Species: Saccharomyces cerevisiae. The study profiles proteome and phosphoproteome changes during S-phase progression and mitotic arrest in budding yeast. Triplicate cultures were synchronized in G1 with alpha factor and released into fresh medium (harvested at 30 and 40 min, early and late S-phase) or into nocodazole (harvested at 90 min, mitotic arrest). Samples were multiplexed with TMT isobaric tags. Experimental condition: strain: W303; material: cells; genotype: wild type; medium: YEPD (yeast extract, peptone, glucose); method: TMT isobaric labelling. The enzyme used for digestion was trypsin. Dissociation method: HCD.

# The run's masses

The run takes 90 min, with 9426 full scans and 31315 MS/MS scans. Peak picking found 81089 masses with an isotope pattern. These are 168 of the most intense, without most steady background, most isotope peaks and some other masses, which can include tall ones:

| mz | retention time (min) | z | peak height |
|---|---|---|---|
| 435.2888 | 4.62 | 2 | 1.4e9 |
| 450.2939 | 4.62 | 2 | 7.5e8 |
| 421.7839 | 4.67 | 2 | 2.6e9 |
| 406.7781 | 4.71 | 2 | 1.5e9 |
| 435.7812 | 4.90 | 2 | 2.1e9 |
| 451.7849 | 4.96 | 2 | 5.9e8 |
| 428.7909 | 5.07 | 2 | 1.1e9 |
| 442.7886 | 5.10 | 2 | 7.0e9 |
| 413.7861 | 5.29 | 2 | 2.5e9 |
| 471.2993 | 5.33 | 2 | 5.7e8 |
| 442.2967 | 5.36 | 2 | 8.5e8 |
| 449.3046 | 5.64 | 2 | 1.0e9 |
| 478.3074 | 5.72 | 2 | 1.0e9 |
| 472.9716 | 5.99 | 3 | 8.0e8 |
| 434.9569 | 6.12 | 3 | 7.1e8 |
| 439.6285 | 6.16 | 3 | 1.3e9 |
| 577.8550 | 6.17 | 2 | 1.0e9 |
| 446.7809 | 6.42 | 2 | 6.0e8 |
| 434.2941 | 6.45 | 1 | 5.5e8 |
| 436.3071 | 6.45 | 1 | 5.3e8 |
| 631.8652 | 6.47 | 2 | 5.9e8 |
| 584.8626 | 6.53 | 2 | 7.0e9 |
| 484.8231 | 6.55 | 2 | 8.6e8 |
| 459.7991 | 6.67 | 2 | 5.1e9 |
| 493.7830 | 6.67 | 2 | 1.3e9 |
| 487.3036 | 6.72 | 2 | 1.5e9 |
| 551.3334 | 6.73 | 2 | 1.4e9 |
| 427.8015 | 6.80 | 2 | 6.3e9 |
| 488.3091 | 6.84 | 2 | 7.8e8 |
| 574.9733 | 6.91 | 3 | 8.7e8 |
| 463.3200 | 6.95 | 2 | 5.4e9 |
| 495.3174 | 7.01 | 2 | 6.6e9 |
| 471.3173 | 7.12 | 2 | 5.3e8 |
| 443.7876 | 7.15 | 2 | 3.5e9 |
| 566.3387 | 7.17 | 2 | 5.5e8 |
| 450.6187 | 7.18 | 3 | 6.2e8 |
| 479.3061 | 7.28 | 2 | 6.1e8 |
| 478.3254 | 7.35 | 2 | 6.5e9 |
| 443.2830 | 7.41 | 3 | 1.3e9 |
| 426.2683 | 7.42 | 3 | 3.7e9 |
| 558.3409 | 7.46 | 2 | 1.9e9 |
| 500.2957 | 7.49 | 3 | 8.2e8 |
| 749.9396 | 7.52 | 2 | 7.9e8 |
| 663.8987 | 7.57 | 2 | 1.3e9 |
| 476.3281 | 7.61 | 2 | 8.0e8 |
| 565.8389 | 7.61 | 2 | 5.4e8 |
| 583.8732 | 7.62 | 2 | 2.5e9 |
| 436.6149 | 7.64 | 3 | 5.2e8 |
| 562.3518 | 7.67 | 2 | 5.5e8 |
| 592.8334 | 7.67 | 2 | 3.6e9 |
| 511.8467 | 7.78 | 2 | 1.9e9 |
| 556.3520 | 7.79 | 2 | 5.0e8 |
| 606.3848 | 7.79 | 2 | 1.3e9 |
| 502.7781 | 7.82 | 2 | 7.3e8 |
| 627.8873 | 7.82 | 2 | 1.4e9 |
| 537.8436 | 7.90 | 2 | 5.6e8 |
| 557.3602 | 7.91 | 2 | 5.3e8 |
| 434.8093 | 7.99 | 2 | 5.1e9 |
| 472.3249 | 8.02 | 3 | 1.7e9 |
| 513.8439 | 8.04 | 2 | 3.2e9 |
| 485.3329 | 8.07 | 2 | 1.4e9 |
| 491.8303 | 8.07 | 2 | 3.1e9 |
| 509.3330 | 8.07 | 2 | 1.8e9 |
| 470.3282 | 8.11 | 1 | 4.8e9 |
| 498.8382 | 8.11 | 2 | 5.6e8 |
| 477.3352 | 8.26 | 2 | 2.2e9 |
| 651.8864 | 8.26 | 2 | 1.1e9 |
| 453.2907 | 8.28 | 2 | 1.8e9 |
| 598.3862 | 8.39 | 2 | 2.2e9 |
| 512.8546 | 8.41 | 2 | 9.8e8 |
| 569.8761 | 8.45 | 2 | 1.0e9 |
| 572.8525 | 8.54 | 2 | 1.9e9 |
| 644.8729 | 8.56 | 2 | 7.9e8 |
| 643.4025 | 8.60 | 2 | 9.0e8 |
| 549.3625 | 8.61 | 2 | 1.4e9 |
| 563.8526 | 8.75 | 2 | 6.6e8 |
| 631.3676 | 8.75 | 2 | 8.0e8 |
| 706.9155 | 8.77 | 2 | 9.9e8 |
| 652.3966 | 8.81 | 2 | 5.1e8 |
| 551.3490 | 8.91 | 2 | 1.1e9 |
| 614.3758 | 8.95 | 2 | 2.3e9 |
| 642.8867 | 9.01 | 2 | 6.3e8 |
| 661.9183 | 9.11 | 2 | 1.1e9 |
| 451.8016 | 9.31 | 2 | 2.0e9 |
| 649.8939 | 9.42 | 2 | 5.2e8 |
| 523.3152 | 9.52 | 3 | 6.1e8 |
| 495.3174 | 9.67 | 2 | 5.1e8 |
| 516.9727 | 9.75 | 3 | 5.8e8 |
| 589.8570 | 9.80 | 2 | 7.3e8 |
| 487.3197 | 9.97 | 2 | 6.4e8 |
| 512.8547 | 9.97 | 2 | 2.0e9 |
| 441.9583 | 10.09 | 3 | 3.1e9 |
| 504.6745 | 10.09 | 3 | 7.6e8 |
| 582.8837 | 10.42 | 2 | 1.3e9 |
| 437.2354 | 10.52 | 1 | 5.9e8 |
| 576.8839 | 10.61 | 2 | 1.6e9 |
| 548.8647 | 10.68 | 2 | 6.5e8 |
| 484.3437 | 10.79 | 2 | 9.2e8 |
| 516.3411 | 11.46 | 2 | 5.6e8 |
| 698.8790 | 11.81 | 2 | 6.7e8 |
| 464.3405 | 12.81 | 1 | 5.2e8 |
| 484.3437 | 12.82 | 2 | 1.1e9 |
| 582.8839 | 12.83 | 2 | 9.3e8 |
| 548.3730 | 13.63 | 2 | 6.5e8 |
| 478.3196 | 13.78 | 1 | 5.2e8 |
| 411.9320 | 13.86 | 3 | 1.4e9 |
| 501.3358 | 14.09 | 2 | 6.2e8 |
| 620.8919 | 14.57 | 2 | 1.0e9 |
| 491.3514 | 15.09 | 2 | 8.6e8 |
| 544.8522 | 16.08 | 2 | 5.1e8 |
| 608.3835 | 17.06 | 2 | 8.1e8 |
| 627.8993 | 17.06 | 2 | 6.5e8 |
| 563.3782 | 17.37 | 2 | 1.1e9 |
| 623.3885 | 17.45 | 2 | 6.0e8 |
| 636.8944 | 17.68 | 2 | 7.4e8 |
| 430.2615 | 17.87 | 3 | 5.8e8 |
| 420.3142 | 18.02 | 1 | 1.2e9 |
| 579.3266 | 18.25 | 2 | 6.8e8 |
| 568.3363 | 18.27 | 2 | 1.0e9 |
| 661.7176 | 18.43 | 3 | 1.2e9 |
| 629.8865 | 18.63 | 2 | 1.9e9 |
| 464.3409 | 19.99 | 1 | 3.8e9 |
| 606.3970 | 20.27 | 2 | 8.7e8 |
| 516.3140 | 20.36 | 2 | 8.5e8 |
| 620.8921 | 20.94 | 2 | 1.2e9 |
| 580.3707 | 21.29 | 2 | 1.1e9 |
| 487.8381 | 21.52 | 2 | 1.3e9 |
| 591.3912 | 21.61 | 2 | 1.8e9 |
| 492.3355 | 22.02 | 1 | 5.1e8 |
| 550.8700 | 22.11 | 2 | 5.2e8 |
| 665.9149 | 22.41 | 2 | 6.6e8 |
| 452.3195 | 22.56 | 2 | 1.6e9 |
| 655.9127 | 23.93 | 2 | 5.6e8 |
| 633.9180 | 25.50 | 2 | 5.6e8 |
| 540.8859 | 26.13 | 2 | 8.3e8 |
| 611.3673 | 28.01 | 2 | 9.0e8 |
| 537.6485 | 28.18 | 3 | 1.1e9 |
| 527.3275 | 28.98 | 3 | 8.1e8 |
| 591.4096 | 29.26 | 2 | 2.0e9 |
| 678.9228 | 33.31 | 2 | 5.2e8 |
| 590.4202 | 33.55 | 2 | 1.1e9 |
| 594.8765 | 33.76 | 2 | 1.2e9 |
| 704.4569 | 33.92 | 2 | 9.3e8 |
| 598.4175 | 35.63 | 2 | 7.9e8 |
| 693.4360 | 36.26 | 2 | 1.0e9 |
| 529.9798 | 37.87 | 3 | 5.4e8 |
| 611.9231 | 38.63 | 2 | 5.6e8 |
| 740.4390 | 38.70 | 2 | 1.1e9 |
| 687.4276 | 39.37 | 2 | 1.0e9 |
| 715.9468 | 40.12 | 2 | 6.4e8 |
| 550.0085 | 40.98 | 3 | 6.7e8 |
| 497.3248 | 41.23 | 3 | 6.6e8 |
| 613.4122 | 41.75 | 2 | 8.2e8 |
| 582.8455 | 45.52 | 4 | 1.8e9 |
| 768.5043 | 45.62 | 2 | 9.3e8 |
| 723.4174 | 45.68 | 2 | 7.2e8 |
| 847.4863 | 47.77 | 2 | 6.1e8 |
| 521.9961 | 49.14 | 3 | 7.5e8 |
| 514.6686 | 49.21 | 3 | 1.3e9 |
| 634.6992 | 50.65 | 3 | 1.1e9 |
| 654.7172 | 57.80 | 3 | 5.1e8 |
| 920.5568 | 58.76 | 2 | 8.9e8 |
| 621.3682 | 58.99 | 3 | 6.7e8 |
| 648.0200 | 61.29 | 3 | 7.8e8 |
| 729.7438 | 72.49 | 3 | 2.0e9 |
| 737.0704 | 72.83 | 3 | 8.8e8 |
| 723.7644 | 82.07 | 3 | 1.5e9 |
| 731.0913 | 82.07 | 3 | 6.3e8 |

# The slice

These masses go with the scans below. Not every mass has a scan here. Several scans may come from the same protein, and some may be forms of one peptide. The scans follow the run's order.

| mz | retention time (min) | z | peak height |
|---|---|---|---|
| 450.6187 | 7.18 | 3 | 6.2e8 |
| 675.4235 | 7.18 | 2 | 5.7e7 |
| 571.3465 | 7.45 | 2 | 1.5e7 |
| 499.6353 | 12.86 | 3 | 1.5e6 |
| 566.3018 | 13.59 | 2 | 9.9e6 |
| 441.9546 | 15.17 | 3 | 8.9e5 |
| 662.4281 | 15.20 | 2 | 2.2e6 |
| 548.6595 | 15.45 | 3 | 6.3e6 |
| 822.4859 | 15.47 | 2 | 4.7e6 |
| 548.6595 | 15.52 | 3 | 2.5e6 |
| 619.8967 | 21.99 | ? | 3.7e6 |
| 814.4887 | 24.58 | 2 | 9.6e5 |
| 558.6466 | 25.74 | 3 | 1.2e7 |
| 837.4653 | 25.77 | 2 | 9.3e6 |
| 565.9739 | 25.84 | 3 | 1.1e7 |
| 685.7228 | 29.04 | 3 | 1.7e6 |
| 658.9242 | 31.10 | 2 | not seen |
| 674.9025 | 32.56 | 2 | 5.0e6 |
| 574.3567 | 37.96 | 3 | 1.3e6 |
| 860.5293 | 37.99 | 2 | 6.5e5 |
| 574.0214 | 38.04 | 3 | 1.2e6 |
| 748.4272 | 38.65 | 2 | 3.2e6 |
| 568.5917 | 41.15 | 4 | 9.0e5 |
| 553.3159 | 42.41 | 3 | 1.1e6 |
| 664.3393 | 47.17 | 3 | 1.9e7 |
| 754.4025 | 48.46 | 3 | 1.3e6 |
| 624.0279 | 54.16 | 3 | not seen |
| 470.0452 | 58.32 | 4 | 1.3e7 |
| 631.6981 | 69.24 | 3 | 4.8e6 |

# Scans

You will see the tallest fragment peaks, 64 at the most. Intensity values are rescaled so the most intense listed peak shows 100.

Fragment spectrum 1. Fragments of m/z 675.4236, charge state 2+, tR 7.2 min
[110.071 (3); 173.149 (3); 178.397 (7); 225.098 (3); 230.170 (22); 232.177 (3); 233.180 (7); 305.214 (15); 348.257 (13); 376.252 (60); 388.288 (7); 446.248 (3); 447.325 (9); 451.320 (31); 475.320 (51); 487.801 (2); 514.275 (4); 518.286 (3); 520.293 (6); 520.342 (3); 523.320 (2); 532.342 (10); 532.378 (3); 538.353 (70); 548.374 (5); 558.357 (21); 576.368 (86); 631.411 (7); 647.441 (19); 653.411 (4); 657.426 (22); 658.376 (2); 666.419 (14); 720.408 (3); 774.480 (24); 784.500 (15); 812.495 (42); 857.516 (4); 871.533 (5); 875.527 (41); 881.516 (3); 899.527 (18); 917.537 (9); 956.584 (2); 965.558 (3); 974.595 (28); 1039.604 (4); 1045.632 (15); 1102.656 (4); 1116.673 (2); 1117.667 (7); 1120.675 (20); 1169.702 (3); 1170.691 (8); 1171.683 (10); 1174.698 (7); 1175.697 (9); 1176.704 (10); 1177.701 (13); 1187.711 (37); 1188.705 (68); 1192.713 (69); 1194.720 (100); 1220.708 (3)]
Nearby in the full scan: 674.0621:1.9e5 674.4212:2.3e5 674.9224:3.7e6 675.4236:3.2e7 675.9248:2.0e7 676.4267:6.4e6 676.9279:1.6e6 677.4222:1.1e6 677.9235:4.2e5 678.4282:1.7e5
Likeliest peptide: (+304.21)-AVTVHSK(+304.21)
Conf.: fairly high
Annotated peaks: 110.071: imm H, 225.098: int(HS), 305.214: tag ion, 348.257: a1, 376.252: b1, 447.325: a2, 451.320: y1, 475.320: b2, 487.801: y6 2+, 520.342: y2-H2O, 538.353: y2, 548.374: a3, 558.357: b3-H2O, 576.368: b3, 657.426: b4-H2O, 666.419: precursor-H2O 2+, 774.480: y4, 784.500: a5, 812.495: b5, 857.516: y5-H2O, 871.533: a6, 875.527: y5, 881.516: b6-H2O, 899.527: b6, 956.584: y6-H2O, 974.595: y6

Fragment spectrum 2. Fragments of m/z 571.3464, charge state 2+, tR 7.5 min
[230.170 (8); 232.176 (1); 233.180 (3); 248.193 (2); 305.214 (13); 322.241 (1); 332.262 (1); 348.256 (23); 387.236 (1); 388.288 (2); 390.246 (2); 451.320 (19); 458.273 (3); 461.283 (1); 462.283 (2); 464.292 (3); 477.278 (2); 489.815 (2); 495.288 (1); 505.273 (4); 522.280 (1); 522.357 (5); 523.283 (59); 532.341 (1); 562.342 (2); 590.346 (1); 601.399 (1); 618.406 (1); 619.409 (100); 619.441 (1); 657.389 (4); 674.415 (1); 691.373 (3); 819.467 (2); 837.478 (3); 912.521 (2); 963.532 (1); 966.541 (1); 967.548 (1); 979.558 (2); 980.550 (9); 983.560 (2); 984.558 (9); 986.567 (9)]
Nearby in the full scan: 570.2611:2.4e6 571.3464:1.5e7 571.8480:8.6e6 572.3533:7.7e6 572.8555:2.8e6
Likeliest peptide: no reliable match

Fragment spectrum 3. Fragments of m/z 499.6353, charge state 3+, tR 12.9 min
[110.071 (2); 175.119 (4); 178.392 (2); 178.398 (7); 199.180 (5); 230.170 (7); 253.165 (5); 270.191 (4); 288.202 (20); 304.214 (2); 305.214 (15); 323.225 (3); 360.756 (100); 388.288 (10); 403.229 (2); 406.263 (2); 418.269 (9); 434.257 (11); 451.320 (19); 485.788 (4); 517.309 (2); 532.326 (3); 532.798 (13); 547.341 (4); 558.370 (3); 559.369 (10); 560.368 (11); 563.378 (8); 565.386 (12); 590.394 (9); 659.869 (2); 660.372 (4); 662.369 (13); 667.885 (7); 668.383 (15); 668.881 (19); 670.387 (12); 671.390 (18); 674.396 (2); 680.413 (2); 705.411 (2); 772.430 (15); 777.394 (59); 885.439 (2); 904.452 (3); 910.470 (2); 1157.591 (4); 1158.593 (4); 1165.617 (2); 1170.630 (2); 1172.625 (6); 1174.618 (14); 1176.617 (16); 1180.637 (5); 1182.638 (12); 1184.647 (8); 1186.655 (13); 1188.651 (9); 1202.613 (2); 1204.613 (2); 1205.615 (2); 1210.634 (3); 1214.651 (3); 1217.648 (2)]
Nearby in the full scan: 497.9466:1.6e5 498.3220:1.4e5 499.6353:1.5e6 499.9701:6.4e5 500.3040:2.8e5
Likeliest peptide: (+304.21)-ELDDIRK(+304.21)
Conf.: fairly high
Annotated peaks: 304.214: y2 2+, 305.214: tag ion, 360.756: y3 2+, 406.263: a1, 418.269: y4 2+, 434.257: b1, 451.320: y1, 532.326: y6 2+, 547.341: b2, 590.394: y2-NH3, 662.369: b3, 777.394: b4

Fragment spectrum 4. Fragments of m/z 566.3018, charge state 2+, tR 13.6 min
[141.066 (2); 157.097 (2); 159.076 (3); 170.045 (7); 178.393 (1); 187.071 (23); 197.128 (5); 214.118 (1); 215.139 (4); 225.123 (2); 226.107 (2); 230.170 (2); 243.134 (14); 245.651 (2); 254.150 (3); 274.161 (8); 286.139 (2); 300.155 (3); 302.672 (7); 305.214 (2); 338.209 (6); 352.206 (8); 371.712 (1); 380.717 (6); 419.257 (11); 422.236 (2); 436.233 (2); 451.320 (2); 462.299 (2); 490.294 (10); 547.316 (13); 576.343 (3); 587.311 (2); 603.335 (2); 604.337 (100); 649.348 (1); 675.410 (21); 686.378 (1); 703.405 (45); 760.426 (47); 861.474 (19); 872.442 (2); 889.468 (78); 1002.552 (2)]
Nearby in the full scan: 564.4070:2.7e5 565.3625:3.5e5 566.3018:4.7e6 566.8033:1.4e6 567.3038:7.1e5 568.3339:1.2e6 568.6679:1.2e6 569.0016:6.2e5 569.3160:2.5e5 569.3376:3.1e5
Likeliest peptide: unidentified

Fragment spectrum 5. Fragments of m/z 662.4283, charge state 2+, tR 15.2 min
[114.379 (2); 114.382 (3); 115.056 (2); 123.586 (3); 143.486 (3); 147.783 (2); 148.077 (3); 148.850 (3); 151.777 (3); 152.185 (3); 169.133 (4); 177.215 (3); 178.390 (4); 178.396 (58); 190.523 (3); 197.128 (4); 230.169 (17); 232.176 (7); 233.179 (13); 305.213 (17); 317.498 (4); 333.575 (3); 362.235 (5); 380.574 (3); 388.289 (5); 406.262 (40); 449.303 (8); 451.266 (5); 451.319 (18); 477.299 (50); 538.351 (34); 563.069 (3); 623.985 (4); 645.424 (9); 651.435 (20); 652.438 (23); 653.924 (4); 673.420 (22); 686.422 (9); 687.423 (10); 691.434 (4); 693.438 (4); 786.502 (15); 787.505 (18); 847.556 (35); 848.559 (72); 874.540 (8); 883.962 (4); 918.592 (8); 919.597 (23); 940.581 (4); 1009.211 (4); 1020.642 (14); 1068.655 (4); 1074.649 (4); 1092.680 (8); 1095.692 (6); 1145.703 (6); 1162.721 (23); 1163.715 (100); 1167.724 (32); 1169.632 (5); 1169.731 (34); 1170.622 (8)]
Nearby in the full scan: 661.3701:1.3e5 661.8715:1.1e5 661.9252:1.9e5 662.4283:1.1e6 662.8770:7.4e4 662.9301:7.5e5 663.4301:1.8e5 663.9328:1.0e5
Likeliest peptide: (+304.21)-TAPVISK(+304.21)
Conf.: fairly high
Annotated peaks: 305.213: tag ion, 406.262: b1, 449.303: a2, 451.319: y1, 477.299: b2, 538.351: y2, 645.424: a4, 651.435: y3, 673.420: b4, 786.502: b5, 847.556: y5, 918.592: y6

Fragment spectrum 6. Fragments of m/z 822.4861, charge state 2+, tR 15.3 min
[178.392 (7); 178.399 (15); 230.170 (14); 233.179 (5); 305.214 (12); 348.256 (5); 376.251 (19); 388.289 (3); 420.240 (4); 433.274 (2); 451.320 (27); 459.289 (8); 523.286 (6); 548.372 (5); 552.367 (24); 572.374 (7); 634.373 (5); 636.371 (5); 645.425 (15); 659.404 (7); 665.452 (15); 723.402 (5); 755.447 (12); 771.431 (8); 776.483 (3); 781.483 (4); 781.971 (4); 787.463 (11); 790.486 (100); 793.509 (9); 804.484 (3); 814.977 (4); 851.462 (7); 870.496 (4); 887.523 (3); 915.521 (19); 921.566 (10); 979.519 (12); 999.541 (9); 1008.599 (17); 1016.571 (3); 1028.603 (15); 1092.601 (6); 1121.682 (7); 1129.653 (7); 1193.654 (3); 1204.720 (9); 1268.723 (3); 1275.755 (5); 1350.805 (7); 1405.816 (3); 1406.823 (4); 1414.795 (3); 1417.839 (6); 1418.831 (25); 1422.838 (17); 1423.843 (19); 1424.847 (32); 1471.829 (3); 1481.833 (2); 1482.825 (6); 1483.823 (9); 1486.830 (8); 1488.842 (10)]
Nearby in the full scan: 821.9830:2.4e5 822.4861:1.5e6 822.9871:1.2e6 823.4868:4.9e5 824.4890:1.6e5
Likeliest peptide: (+304.21)-AM(+15.99)LSQQITK(+304.21)
Conf.: high
Annotated peaks: 305.214: tag ion, 348.256: a1, 376.251: b1, 451.320: y1, 459.289: b2-CH4SO, 523.286: b2, 552.367: y2, 572.374: b3-CH4SO, 636.371: b3, 659.404: b4-CH4SO, 665.452: y3, 723.402: b4, 776.483: y4-NH3, 787.463: b5-CH4SO, 790.486: precursor-CH4SO 2+, 793.509: y4, 851.462: b5, 915.521: b6-CH4SO, 921.566: y5, 979.519: b6, 1008.599: y6, 1028.603: b7-CH4SO, 1092.601: b7, 1121.682: y7, 1129.653: b8-CH4SO, 1193.654: b8, 1204.720: y8-CH4SO, 1268.723: y8

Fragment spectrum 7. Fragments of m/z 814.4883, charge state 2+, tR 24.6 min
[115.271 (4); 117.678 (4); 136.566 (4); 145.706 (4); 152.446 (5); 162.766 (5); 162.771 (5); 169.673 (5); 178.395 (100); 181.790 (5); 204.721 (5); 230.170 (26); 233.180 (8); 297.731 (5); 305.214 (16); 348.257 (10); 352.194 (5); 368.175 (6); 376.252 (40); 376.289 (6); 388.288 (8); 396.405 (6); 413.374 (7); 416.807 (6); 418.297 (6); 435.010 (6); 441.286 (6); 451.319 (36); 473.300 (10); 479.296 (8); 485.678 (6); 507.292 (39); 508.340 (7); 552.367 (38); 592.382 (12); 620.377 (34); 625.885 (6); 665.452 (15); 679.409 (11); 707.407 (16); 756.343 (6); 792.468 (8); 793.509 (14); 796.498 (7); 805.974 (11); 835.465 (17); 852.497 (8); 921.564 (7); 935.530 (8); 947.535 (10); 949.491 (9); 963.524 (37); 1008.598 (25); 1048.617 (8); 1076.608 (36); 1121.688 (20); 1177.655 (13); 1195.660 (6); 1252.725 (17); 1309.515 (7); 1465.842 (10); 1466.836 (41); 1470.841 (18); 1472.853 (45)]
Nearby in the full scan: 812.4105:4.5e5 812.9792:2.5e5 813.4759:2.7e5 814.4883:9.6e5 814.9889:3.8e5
Compared with scan 6, this peptide measures about 16.00 Da lighter. The peaks in common include that scan's b1, y1, y2, y3, y4, y5, y6 and y7. Moved by the same mass: scan 6's b2 to 507.292, b3 to 620.377, b4 to 707.407, b5 to 835.465, b6 to 963.524.
Likeliest peptide: (+304.21)-AMLSQQITK(+304.21)
Conf.: high
Annotated peaks: 305.214: tag ion, 348.257: a1, 376.252: b1, 451.319: y1, 479.296: a2, 507.292: b2, 552.367: y2, 592.382: a3, 620.377: b3, 665.452: y3, 679.409: a4, 707.407: b4, 793.509: y4, 805.974: precursor-NH3 2+, 835.465: b5, 921.564: y5, 935.530: a6, 963.524: b6, 1008.598: y6, 1048.617: a7, 1076.608: b7, 1121.688: y7, 1177.655: b8, 1252.725: y8

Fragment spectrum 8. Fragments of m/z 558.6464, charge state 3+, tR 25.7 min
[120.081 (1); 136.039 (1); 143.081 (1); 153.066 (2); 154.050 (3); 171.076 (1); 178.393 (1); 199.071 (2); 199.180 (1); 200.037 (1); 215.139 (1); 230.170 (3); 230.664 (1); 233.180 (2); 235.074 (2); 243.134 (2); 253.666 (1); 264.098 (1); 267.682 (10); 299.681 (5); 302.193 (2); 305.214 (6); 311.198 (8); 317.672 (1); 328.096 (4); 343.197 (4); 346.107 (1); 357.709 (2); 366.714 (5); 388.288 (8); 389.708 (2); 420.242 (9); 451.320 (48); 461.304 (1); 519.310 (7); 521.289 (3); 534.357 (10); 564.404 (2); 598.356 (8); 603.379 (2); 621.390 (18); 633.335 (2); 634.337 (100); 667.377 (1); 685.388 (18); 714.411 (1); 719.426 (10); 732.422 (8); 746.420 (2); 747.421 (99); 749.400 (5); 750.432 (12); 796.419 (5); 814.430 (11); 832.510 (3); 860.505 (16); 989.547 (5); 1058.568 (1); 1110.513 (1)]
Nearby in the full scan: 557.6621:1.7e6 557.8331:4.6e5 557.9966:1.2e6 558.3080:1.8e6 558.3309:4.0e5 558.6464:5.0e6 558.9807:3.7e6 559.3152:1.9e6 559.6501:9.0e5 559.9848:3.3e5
Likeliest peptide: (+304.21)-DVDLIESM(+15.99)K(+304.21)
Conf.: high
Annotated peaks: 215.139: int(IE-CO), 235.074: int(SM(+15.99)), 243.134: int(IE), 267.682: y2-CH4SO 2+, 299.681: y2 2+, 305.214: tag ion, 311.198: y3-CH4SO 2+, 343.197: y3 2+, 420.242: b1, 451.320: y1, 519.310: b2, 534.357: y2-CH4SO, 598.356: y2, 621.390: y3-CH4SO, 634.337: b3, 667.377: y3-H2O, 685.388: y3, 719.426: a4, 747.421: b4, 750.432: y4-CH4SO, 796.419: y4-H2O, 814.430: y4, 832.510: a5, 860.505: b5, 989.547: b6, 1058.568: b7-H2O

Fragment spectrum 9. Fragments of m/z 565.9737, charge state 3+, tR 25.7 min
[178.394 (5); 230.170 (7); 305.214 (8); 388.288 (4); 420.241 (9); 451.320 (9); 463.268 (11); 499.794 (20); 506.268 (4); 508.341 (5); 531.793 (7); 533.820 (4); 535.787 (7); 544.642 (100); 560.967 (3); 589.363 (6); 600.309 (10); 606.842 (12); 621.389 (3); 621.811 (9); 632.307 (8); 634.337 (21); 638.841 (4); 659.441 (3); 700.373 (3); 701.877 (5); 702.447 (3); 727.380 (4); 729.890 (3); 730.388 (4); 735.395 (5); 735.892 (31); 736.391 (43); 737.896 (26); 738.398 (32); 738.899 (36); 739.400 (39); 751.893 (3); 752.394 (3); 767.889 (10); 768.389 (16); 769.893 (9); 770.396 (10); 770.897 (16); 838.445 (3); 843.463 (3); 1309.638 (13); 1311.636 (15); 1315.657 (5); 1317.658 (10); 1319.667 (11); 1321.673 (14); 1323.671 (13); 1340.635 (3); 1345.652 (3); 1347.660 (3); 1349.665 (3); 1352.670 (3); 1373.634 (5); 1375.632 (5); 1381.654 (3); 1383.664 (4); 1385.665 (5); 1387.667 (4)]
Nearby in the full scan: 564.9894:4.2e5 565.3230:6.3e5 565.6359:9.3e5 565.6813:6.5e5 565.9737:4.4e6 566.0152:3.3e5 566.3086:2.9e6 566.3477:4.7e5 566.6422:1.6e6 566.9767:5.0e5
Likeliest peptide: not identified

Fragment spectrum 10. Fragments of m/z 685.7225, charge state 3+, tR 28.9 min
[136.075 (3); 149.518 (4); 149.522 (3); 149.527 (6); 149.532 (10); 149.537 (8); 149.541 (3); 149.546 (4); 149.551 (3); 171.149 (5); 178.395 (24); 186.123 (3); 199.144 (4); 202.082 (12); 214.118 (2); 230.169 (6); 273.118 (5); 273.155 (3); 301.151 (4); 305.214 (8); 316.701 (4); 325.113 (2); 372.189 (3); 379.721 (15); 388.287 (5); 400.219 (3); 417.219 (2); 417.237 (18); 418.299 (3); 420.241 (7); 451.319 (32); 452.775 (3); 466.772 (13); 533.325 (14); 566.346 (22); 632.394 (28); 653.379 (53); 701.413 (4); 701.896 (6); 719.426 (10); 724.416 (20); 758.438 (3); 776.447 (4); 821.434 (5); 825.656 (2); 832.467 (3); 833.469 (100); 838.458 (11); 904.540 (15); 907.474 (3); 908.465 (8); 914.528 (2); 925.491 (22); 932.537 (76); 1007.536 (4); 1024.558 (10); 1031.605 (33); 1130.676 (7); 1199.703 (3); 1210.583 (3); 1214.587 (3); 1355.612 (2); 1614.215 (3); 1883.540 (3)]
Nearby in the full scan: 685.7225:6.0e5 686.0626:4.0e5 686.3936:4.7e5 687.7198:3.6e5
Likeliest peptide: (+304.21)-DLVSGGVVVSNASDK(+304.21)
Conf.: high
Annotated peaks: 171.149: int(VV-CO), 199.144: int(VV), 202.082: int(SN), 214.118: int(GGV), 273.118: int(SNA), 301.151: int(VSN), 305.214: tag ion, 372.189: int(VSNA), 400.219: int(VVSN), 420.241: b1, 451.319: y1, 533.325: b2, 566.346: y2, 632.394: b3, 653.379: y3, 701.413: b4-H2O, 719.426: b4, 724.416: y4, 758.438: b5-H2O, 776.447: b5, 821.434: y5-NH3, 833.469: b6, 838.458: y5, 904.540: a7, 907.474: y6-H2O, 908.465: y6-NH3, 914.528: b7-H2O, 925.491: y6, 932.537: b7, 1007.536: y7-NH3, 1024.558: y7, 1031.605: b8, 1130.676: b9, 1199.703: b10-H2O

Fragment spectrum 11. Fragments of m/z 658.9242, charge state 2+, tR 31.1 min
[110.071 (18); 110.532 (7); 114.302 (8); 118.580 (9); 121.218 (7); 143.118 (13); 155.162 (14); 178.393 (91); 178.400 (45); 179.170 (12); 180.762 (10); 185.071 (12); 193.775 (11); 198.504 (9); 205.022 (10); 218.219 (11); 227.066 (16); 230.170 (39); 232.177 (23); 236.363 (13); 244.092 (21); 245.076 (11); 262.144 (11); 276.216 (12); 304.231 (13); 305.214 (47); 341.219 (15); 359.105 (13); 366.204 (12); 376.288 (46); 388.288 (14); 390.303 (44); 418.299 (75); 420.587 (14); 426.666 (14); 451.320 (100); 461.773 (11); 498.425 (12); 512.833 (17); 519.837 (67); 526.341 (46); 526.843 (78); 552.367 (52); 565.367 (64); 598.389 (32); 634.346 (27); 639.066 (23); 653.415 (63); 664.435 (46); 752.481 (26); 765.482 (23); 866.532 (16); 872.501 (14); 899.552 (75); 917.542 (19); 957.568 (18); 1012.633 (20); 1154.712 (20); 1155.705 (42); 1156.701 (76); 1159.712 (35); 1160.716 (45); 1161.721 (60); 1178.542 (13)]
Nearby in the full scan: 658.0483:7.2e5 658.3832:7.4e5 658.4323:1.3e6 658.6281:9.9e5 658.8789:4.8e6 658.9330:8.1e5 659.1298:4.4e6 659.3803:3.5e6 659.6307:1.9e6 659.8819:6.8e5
Likeliest peptide: no confident match

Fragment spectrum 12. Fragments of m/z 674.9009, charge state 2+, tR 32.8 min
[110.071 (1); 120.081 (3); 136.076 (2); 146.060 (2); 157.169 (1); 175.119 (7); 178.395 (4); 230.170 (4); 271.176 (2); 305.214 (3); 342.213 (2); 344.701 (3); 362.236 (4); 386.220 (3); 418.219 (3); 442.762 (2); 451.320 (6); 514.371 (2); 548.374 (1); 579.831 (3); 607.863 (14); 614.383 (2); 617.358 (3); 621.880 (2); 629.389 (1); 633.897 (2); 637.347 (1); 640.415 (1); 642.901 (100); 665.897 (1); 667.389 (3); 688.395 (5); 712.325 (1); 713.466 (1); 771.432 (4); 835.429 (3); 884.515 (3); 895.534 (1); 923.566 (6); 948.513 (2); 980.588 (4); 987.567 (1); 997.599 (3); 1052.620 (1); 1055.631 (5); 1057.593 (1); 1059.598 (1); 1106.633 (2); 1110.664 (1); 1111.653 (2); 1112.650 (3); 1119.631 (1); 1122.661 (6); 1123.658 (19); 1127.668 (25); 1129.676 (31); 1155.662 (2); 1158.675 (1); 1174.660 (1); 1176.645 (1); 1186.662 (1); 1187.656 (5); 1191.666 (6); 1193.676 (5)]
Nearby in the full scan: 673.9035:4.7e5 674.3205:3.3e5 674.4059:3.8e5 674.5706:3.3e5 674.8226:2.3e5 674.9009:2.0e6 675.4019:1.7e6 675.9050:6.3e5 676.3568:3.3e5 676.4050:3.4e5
Likeliest peptide: (+304.21)-GPSAAM(+15.99)LLLR
Conf.: fairly high
Annotated peaks: 175.119: y1, 271.176: y2-NH3, 305.214: tag ion, 362.236: b1, 514.371: y4, 617.358: b4, 642.901: precursor-CH4SO 2+, 665.897: precursor-H2O 2+, 688.395: b5, 771.432: b6-CH4SO, 835.429: b6, 884.515: b7-CH4SO, 923.566: y9-CH4SO, 948.513: b7, 987.567: y9, 997.599: b8-CH4SO

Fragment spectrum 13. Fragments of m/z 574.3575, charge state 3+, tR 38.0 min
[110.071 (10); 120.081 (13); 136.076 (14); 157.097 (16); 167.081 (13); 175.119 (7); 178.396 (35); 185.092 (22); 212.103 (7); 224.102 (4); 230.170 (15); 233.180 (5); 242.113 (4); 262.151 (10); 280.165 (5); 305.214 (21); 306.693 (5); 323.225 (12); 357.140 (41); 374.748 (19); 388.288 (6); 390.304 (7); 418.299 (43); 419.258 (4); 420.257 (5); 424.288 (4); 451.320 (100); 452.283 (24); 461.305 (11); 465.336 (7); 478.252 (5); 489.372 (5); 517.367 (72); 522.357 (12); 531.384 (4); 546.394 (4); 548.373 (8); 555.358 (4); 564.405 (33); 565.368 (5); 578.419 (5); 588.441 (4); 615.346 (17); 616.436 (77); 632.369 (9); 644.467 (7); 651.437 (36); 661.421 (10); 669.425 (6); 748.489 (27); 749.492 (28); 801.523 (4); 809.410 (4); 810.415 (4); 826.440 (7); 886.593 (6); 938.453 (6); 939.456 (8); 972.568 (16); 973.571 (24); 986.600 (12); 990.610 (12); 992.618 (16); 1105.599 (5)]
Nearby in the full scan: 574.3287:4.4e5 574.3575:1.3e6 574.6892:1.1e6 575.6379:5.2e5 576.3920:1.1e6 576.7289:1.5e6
Likeliest peptide: (+304.21)-LVVPSGDPSLK(+304.21) at M+1
Conf.: high
Annotated peaks: 157.097: int(PS-CO), 167.081: int(PS-H2O), 185.092: int(PS), 224.102: int(PSG-H2O), 242.113: int(PSG), 305.214: tag ion, 357.140: int(PSGD), 374.748: y4 2+, 390.304: a1, 418.299: b1, 451.320: y1, 489.372: a2, 517.367: b2, 546.394: y2-H2O, 564.405: y2, 588.441: a3, 616.436: b3, 651.437: y3, 748.489: y4, 749.492: y4 M+1, 972.568: b7, 973.571: b7 M+1

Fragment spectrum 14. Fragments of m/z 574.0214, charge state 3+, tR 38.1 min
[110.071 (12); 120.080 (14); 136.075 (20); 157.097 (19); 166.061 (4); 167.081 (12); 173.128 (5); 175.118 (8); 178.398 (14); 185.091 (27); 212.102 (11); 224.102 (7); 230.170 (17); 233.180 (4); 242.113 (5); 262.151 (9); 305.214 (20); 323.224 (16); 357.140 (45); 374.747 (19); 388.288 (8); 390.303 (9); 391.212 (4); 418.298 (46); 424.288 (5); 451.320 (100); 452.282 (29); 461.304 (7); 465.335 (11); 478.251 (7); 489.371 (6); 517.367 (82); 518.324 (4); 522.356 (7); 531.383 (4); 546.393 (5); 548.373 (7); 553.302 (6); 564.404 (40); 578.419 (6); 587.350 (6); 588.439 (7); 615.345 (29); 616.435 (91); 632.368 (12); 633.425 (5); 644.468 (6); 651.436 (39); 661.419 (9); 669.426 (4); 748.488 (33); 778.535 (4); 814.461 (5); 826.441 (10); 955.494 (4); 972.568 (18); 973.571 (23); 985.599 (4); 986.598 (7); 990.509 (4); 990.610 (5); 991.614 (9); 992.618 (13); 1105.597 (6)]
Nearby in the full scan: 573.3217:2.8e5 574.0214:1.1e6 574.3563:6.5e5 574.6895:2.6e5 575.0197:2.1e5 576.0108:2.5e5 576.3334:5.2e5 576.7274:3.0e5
Likeliest peptide: (+304.21)-LVVPSGDPSLK(+304.21)
Conf.: high
Annotated peaks: 157.097: int(PS-CO), 167.081: int(PS-H2O), 185.091: int(PS), 224.102: int(PSG-H2O), 242.113: int(PSG), 305.214: tag ion, 357.140: int(PSGD), 374.747: y4 2+, 390.303: a1, 418.298: b1, 451.320: y1, 489.371: a2, 517.367: b2, 546.393: y2-H2O, 564.404: y2, 588.439: a3, 616.435: b3, 633.425: y3-H2O, 651.436: y3, 748.488: y4, 972.568: b7

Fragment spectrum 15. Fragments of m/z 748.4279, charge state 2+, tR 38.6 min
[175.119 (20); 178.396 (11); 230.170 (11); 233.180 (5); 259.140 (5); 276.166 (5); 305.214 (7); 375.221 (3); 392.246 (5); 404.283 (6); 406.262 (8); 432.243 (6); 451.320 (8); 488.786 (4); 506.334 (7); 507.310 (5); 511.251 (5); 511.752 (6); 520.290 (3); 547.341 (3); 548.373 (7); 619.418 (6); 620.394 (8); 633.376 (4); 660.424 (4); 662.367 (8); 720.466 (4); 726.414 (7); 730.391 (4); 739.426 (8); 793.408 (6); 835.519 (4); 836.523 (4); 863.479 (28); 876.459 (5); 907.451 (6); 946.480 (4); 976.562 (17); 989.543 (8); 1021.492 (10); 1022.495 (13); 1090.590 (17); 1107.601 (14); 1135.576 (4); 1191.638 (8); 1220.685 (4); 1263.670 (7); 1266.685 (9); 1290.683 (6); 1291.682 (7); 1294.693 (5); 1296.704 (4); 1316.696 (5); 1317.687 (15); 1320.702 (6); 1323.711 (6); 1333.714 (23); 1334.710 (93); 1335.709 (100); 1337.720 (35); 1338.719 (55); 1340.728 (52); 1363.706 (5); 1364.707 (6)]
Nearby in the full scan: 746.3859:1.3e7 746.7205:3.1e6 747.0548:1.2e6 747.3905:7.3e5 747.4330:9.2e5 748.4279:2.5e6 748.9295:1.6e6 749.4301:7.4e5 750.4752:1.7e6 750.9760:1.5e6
Likeliest peptide: (+304.21)-TTLENLMITR
Conf.: high
Annotated peaks: 175.119: y1, 259.140: y2-NH3, 276.166: y2, 305.214: tag ion, 406.262: b1, 507.310: b2, 520.290: y4, 620.394: b3, 633.376: y5, 730.391: y6-NH3, 739.426: precursor-H2O 2+, 863.479: b5, 876.459: y7, 976.562: b6, 989.543: y8, 1090.590: y9, 1107.601: b7, 1220.685: b8

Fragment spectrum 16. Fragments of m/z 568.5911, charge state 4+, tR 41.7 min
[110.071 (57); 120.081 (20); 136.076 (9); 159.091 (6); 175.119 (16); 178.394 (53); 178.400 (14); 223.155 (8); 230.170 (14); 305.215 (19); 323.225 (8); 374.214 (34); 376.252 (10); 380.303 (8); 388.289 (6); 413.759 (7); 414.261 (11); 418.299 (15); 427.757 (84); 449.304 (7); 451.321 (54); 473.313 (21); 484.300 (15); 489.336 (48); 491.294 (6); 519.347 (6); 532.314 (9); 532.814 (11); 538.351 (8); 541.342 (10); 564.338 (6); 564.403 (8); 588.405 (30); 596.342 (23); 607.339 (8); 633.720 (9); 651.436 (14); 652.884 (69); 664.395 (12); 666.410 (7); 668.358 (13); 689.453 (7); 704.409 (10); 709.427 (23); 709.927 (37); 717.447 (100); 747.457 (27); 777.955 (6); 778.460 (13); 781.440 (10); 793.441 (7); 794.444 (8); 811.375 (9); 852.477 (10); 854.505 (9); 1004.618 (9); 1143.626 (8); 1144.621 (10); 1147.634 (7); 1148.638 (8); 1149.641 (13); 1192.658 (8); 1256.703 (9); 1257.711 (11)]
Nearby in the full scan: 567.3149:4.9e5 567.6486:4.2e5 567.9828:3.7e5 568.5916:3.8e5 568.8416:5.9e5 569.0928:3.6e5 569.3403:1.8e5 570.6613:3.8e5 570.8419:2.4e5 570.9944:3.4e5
Likeliest peptide: (+304.21)-ALVEHIIQAK(+304.21)ADAQR
Conf.: high
Annotated peaks: 110.071: imm H, 175.119: y1, 305.215: tag ion, 374.214: y3, 376.252: b1, 427.757: b5 2+, 484.300: b6 2+, 489.336: b2, 532.314: y7 2+, 532.814: y7 2+ M+1, 564.338: precursor-NH3 4+, 588.405: b3, 596.342: y8 2+, 652.884: y9 2+, 689.453: a4, 709.427: y10 2+, 709.927: y10 2+ M+1, 717.447: b4, 777.955: y11 2+, 854.505: b5

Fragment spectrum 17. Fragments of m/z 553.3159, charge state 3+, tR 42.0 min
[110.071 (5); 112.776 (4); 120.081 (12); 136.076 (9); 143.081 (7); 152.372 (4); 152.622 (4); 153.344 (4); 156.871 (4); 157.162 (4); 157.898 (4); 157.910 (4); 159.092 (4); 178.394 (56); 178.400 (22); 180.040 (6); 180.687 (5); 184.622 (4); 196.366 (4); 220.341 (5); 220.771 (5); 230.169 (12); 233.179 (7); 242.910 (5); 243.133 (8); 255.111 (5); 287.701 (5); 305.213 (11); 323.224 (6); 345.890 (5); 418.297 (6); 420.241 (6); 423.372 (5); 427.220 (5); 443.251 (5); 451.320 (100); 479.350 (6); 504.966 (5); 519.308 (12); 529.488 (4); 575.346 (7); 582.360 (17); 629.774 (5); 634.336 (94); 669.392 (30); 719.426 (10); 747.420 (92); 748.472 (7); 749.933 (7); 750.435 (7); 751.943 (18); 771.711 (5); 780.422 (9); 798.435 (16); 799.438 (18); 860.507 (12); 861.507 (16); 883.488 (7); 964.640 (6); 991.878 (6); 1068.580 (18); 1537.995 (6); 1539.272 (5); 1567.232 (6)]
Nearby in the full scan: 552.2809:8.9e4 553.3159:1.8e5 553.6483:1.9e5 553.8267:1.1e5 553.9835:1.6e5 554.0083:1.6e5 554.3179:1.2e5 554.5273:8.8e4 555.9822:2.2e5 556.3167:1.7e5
Compared with scan 8, this peptide measures about 15.99 Da lighter. The peaks in common include that scan's b1, b2, b3, b4, b5 and y1. Shifted by that mass: scan 8's y2 to 582.360, y3 to 669.392, y4 to 798.435.
Likeliest peptide: (+304.21)-DVDLIESMK(+304.21)
Conf.: high
Annotated peaks: 243.133: int(IE), 305.213: tag ion, 420.241: b1, 443.251: int(LIES), 451.320: y1, 519.308: b2, 582.360: y2, 634.336: b3, 669.392: y3, 719.426: a4, 747.420: b4, 780.422: y4-H2O, 798.435: y4, 860.507: b5

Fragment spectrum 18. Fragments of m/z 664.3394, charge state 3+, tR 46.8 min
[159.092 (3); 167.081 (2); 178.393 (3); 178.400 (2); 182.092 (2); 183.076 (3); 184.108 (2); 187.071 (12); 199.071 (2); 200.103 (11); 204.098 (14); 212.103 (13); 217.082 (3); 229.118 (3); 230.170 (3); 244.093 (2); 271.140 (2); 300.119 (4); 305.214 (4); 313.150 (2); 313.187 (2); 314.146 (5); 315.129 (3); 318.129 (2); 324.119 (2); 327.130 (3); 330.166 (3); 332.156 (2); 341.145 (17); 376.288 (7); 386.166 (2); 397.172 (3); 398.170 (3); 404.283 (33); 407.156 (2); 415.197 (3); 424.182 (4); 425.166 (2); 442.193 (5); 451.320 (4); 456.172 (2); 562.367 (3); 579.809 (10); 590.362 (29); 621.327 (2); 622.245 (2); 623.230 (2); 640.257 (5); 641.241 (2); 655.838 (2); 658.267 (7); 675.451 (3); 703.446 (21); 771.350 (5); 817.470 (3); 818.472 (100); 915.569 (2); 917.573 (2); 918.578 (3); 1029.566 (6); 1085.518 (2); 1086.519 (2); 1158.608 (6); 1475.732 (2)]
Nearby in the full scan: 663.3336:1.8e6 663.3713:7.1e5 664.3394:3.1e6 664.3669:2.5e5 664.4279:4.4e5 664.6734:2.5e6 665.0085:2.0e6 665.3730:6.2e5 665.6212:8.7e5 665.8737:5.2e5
Likeliest peptide: (+304.21)-VWLDPNETSEIAQAN
Conf.: high
Annotated peaks: 159.092: imm W, 184.108: int(PN-CO), 187.071: y2-NH3, 199.071: int(SE-H2O), 200.103: int(AQ), 204.098: y2, 212.103: int(PN), 217.082: int(SE), 229.118: int(LD), 244.093: int(NE), 271.140: int(AQA), 300.119: int(ETS-H2O), 305.214: tag ion, 313.187: int(IAQ), 314.146: y3-H2O, 315.129: y3-NH3, 318.129: int(ETS), 327.130: int(DPN), 330.166: int(SEI), 332.156: y3, 341.145: int(PNE), 376.288: a1, 386.166: y4-NH3, 404.283: b1, 415.197: int(WLD), 442.193: int(PNET), 456.172: int(DPNE), 562.367: a2, 590.362: b2, 658.267: int(PNETSE), 675.451: a3, 703.446: b3, 818.472: b4, 1029.566: b6, 1158.608: b7, 1475.732: b10

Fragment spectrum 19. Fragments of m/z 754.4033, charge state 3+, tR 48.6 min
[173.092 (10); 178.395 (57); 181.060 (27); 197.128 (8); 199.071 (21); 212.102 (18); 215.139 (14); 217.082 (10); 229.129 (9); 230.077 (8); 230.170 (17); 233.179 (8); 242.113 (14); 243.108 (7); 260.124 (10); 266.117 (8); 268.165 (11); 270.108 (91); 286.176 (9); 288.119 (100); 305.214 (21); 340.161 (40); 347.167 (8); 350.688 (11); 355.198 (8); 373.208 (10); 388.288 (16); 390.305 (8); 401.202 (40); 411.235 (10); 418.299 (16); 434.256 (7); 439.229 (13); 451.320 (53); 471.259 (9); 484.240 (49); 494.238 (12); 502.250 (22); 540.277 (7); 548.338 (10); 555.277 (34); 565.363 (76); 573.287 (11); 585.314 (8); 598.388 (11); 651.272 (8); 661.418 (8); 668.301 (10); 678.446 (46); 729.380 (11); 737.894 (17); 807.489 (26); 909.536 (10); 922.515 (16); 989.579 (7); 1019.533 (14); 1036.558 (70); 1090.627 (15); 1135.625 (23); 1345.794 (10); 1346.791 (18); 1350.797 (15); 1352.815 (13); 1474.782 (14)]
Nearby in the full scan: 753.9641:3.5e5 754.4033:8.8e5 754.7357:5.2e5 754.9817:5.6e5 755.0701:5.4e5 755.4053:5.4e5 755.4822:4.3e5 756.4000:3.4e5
Likeliest peptide: (+42.01)-SSAITALTPNQVNDELNK(+304.21)
Conf.: high
Annotated peaks: 173.092: int(TA), 197.128: int(IT-H2O), 199.071: b2-H2O, 212.102: int(PN), 215.139: int(IT), 217.082: b2, 230.077: int(ND), 243.108: int(NQ), 260.124: a3, 268.165: int(AIT-H2O), 270.108: b3-H2O, 286.176: int(AIT), 288.119: b3, 305.214: tag ion, 340.161: int(PNQ), 373.208: a4, 401.202: b4, 439.229: int(PNQV), 451.320: y1, 484.240: b5-H2O, 502.250: b5, 548.338: y2-NH3, 555.277: b6-H2O, 565.363: y2, 573.287: b6, 661.418: y3-NH3, 668.301: int(PNQVND), 678.446: y3, 729.380: y10-NH3 2+, 737.894: y10 2+, 807.489: y4, 922.515: y5, 1019.533: y6-NH3, 1036.558: y6, 1135.625: y7, 1474.782: y10

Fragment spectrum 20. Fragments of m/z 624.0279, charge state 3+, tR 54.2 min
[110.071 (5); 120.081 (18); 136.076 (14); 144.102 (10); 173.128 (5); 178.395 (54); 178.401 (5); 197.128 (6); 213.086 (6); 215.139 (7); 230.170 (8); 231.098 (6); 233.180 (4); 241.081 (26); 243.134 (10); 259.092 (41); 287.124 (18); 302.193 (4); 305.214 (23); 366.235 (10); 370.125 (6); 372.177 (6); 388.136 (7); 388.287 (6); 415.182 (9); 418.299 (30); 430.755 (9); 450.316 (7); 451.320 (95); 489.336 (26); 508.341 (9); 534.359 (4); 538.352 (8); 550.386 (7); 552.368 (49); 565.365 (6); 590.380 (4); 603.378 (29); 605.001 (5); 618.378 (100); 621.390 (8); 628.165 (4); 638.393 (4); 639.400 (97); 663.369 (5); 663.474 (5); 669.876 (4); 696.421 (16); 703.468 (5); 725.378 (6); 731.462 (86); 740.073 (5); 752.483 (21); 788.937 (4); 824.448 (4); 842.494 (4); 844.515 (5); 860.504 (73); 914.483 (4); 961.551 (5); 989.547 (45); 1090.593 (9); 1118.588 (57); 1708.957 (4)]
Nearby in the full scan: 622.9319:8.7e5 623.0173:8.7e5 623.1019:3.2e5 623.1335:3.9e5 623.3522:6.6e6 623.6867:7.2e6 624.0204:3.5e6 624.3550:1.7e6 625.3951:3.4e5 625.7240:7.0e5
Likeliest peptide: (+304.21)-IAELEEEISTK(+304.21)
Conf.: high
Annotated peaks: 215.139: int(EL-CO), 231.098: int(EE-CO), 241.081: int(EE-H2O), 243.134: int(EL), 259.092: int(EE), 305.214: tag ion, 370.125: int(EEE-H2O), 372.177: int(ELE), 388.136: int(EEE), 418.299: b1, 451.320: y1, 489.336: b2, 534.359: y2-H2O, 552.368: y2, 590.380: a3, 618.378: b3, 621.390: y3-H2O, 639.400: y3, 703.468: a4, 731.462: b4, 752.483: y4, 842.494: b5-H2O, 860.504: b5, 961.551: a6, 989.547: b6, 1090.593: a7, 1118.588: b7

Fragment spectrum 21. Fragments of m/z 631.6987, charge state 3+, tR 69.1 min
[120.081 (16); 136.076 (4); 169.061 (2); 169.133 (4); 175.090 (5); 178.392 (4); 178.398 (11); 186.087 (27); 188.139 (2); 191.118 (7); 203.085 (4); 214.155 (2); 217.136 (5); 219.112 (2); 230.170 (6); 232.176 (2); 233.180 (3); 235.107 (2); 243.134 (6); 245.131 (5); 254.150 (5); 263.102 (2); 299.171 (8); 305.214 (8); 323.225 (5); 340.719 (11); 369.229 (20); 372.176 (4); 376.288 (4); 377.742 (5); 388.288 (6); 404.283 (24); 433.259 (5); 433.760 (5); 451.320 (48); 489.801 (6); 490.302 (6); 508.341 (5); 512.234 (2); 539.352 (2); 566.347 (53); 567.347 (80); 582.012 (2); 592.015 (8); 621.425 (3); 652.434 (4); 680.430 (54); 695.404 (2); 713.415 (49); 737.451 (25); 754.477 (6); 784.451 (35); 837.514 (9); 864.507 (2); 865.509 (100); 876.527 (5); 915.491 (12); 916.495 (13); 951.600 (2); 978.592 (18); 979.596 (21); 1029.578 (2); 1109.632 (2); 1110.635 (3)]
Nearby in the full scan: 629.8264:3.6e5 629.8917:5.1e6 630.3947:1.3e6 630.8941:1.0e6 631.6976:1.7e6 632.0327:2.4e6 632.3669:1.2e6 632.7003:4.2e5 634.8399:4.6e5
Likeliest peptide: (+304.21)-VYIGQLMAFDK(+304.21)
Conf.: high
Annotated peaks: 120.081: imm F, 136.076: imm Y, 175.090: int(MA-CO), 186.087: int(GQ), 191.118: int(AF-CO), 203.085: int(MA), 217.136: int(LM-CO), 219.112: int(AF), 235.107: int(FD-CO), 245.131: int(LM), 263.102: int(FD), 299.171: int(IGQ), 305.214: tag ion, 376.288: a1, 404.283: b1, 451.320: y1, 539.352: a2, 566.347: y2, 567.347: b2, 652.434: a3, 680.430: b3, 695.404: y3-H2O, 713.415: y3, 737.451: b4, 784.451: y4, 837.514: a5, 865.509: b5, 915.491: y5, 916.495: y5 M+1, 978.592: b6, 979.596: b6 M+1, 1109.632: b7, 1110.635: b7 M+1

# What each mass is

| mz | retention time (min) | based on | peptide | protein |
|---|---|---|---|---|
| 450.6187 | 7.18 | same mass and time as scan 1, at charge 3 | (+304.21)-AVTVHSK(+304.21) | RPL19A |
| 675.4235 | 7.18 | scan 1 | (+304.21)-AVTVHSK(+304.21) | RPL19A |
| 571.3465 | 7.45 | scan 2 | not assigned | - |
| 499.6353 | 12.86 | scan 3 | (+304.21)-ELDDIRK(+304.21) | CUB1 |
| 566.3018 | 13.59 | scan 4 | not assigned | - |
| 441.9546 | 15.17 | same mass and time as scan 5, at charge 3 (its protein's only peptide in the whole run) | (+304.21)-TAPVISK(+304.21) | YSY6 (rests on one peptide) |
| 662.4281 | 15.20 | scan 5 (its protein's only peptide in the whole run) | (+304.21)-TAPVISK(+304.21) | YSY6 (rests on one peptide) |
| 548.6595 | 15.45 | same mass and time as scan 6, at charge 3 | (+304.21)-AM(+15.99)LSQQITK(+304.21) | VMA4 |
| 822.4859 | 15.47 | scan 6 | (+304.21)-AM(+15.99)LSQQITK(+304.21) | VMA4 |
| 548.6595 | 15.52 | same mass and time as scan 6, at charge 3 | (+304.21)-AM(+15.99)LSQQITK(+304.21) | VMA4 |
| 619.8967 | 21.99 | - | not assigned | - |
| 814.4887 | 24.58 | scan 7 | (+304.21)-AMLSQQITK(+304.21) | VMA4 |
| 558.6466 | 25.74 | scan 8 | (+304.21)-DVDLIESM(+15.99)K(+304.21) | VMA4 |
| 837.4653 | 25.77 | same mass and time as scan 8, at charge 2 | (+304.21)-DVDLIESM(+15.99)K(+304.21) | VMA4 |
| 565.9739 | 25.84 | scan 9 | not assigned | - |
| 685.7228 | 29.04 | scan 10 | (+304.21)-DLVSGGVVVSNASDK(+304.21) | VMA4 |
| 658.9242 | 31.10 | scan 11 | not assigned | - |
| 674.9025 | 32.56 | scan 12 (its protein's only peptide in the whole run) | (+304.21)-GPSAAM(+15.99)LLLR | YCH1 (rests on one peptide) |
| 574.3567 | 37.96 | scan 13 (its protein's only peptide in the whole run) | (+304.21)-LVVPSGDPSLK(+304.21) at M+1 | FZF1 (rests on one peptide) |
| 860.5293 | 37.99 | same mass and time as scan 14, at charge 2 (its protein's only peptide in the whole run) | (+304.21)-LVVPSGDPSLK(+304.21) | FZF1 (rests on one peptide) |
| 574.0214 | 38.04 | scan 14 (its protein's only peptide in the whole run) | (+304.21)-LVVPSGDPSLK(+304.21) | FZF1 (rests on one peptide) |
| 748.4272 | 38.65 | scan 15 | (+304.21)-TTLENLMITR | CUB1 |
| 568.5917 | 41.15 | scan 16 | (+304.21)-ALVEHIIQAK(+304.21)ADAQR | RPL19A |
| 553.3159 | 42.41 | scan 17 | (+304.21)-DVDLIESMK(+304.21) | VMA4 |
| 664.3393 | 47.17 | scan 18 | (+304.21)-VWLDPNETSEIAQAN | RPL19A |
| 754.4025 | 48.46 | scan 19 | (+42.01)-SSAITALTPNQVNDELNK(+304.21) | VMA4 |
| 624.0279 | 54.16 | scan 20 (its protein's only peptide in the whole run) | (+304.21)-IAELEEEISTK(+304.21) | SPC110 (rests on one peptide) |
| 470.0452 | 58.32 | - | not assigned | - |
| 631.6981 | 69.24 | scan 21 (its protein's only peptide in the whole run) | (+304.21)-VYIGQLMAFDK(+304.21) | SMB1 (rests on one peptide) |

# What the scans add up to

- Scans 1, 16 and 18: 3 peptides of Large ribosomal subunit protein eL19A (RPL19A, P0CX82). These scans cover residues 22-36, 54-60 and 137-151 of its 189 residues.
- Scans 3 and 15: 2 peptides of Cu(2+) suppressing and bleomycin sensitive protein 1 (CUB1, Q08977). These scans cover residues 60-66 and 357-366 of its 551 residues.
- Scans 6, 7, 8, 10, 17 and 19: 4 peptides of V-type proton ATPase subunit E (VMA4, P22203). These scans cover residues 2-19, 69-77, 145-153 and 182-196 of its 233 residues.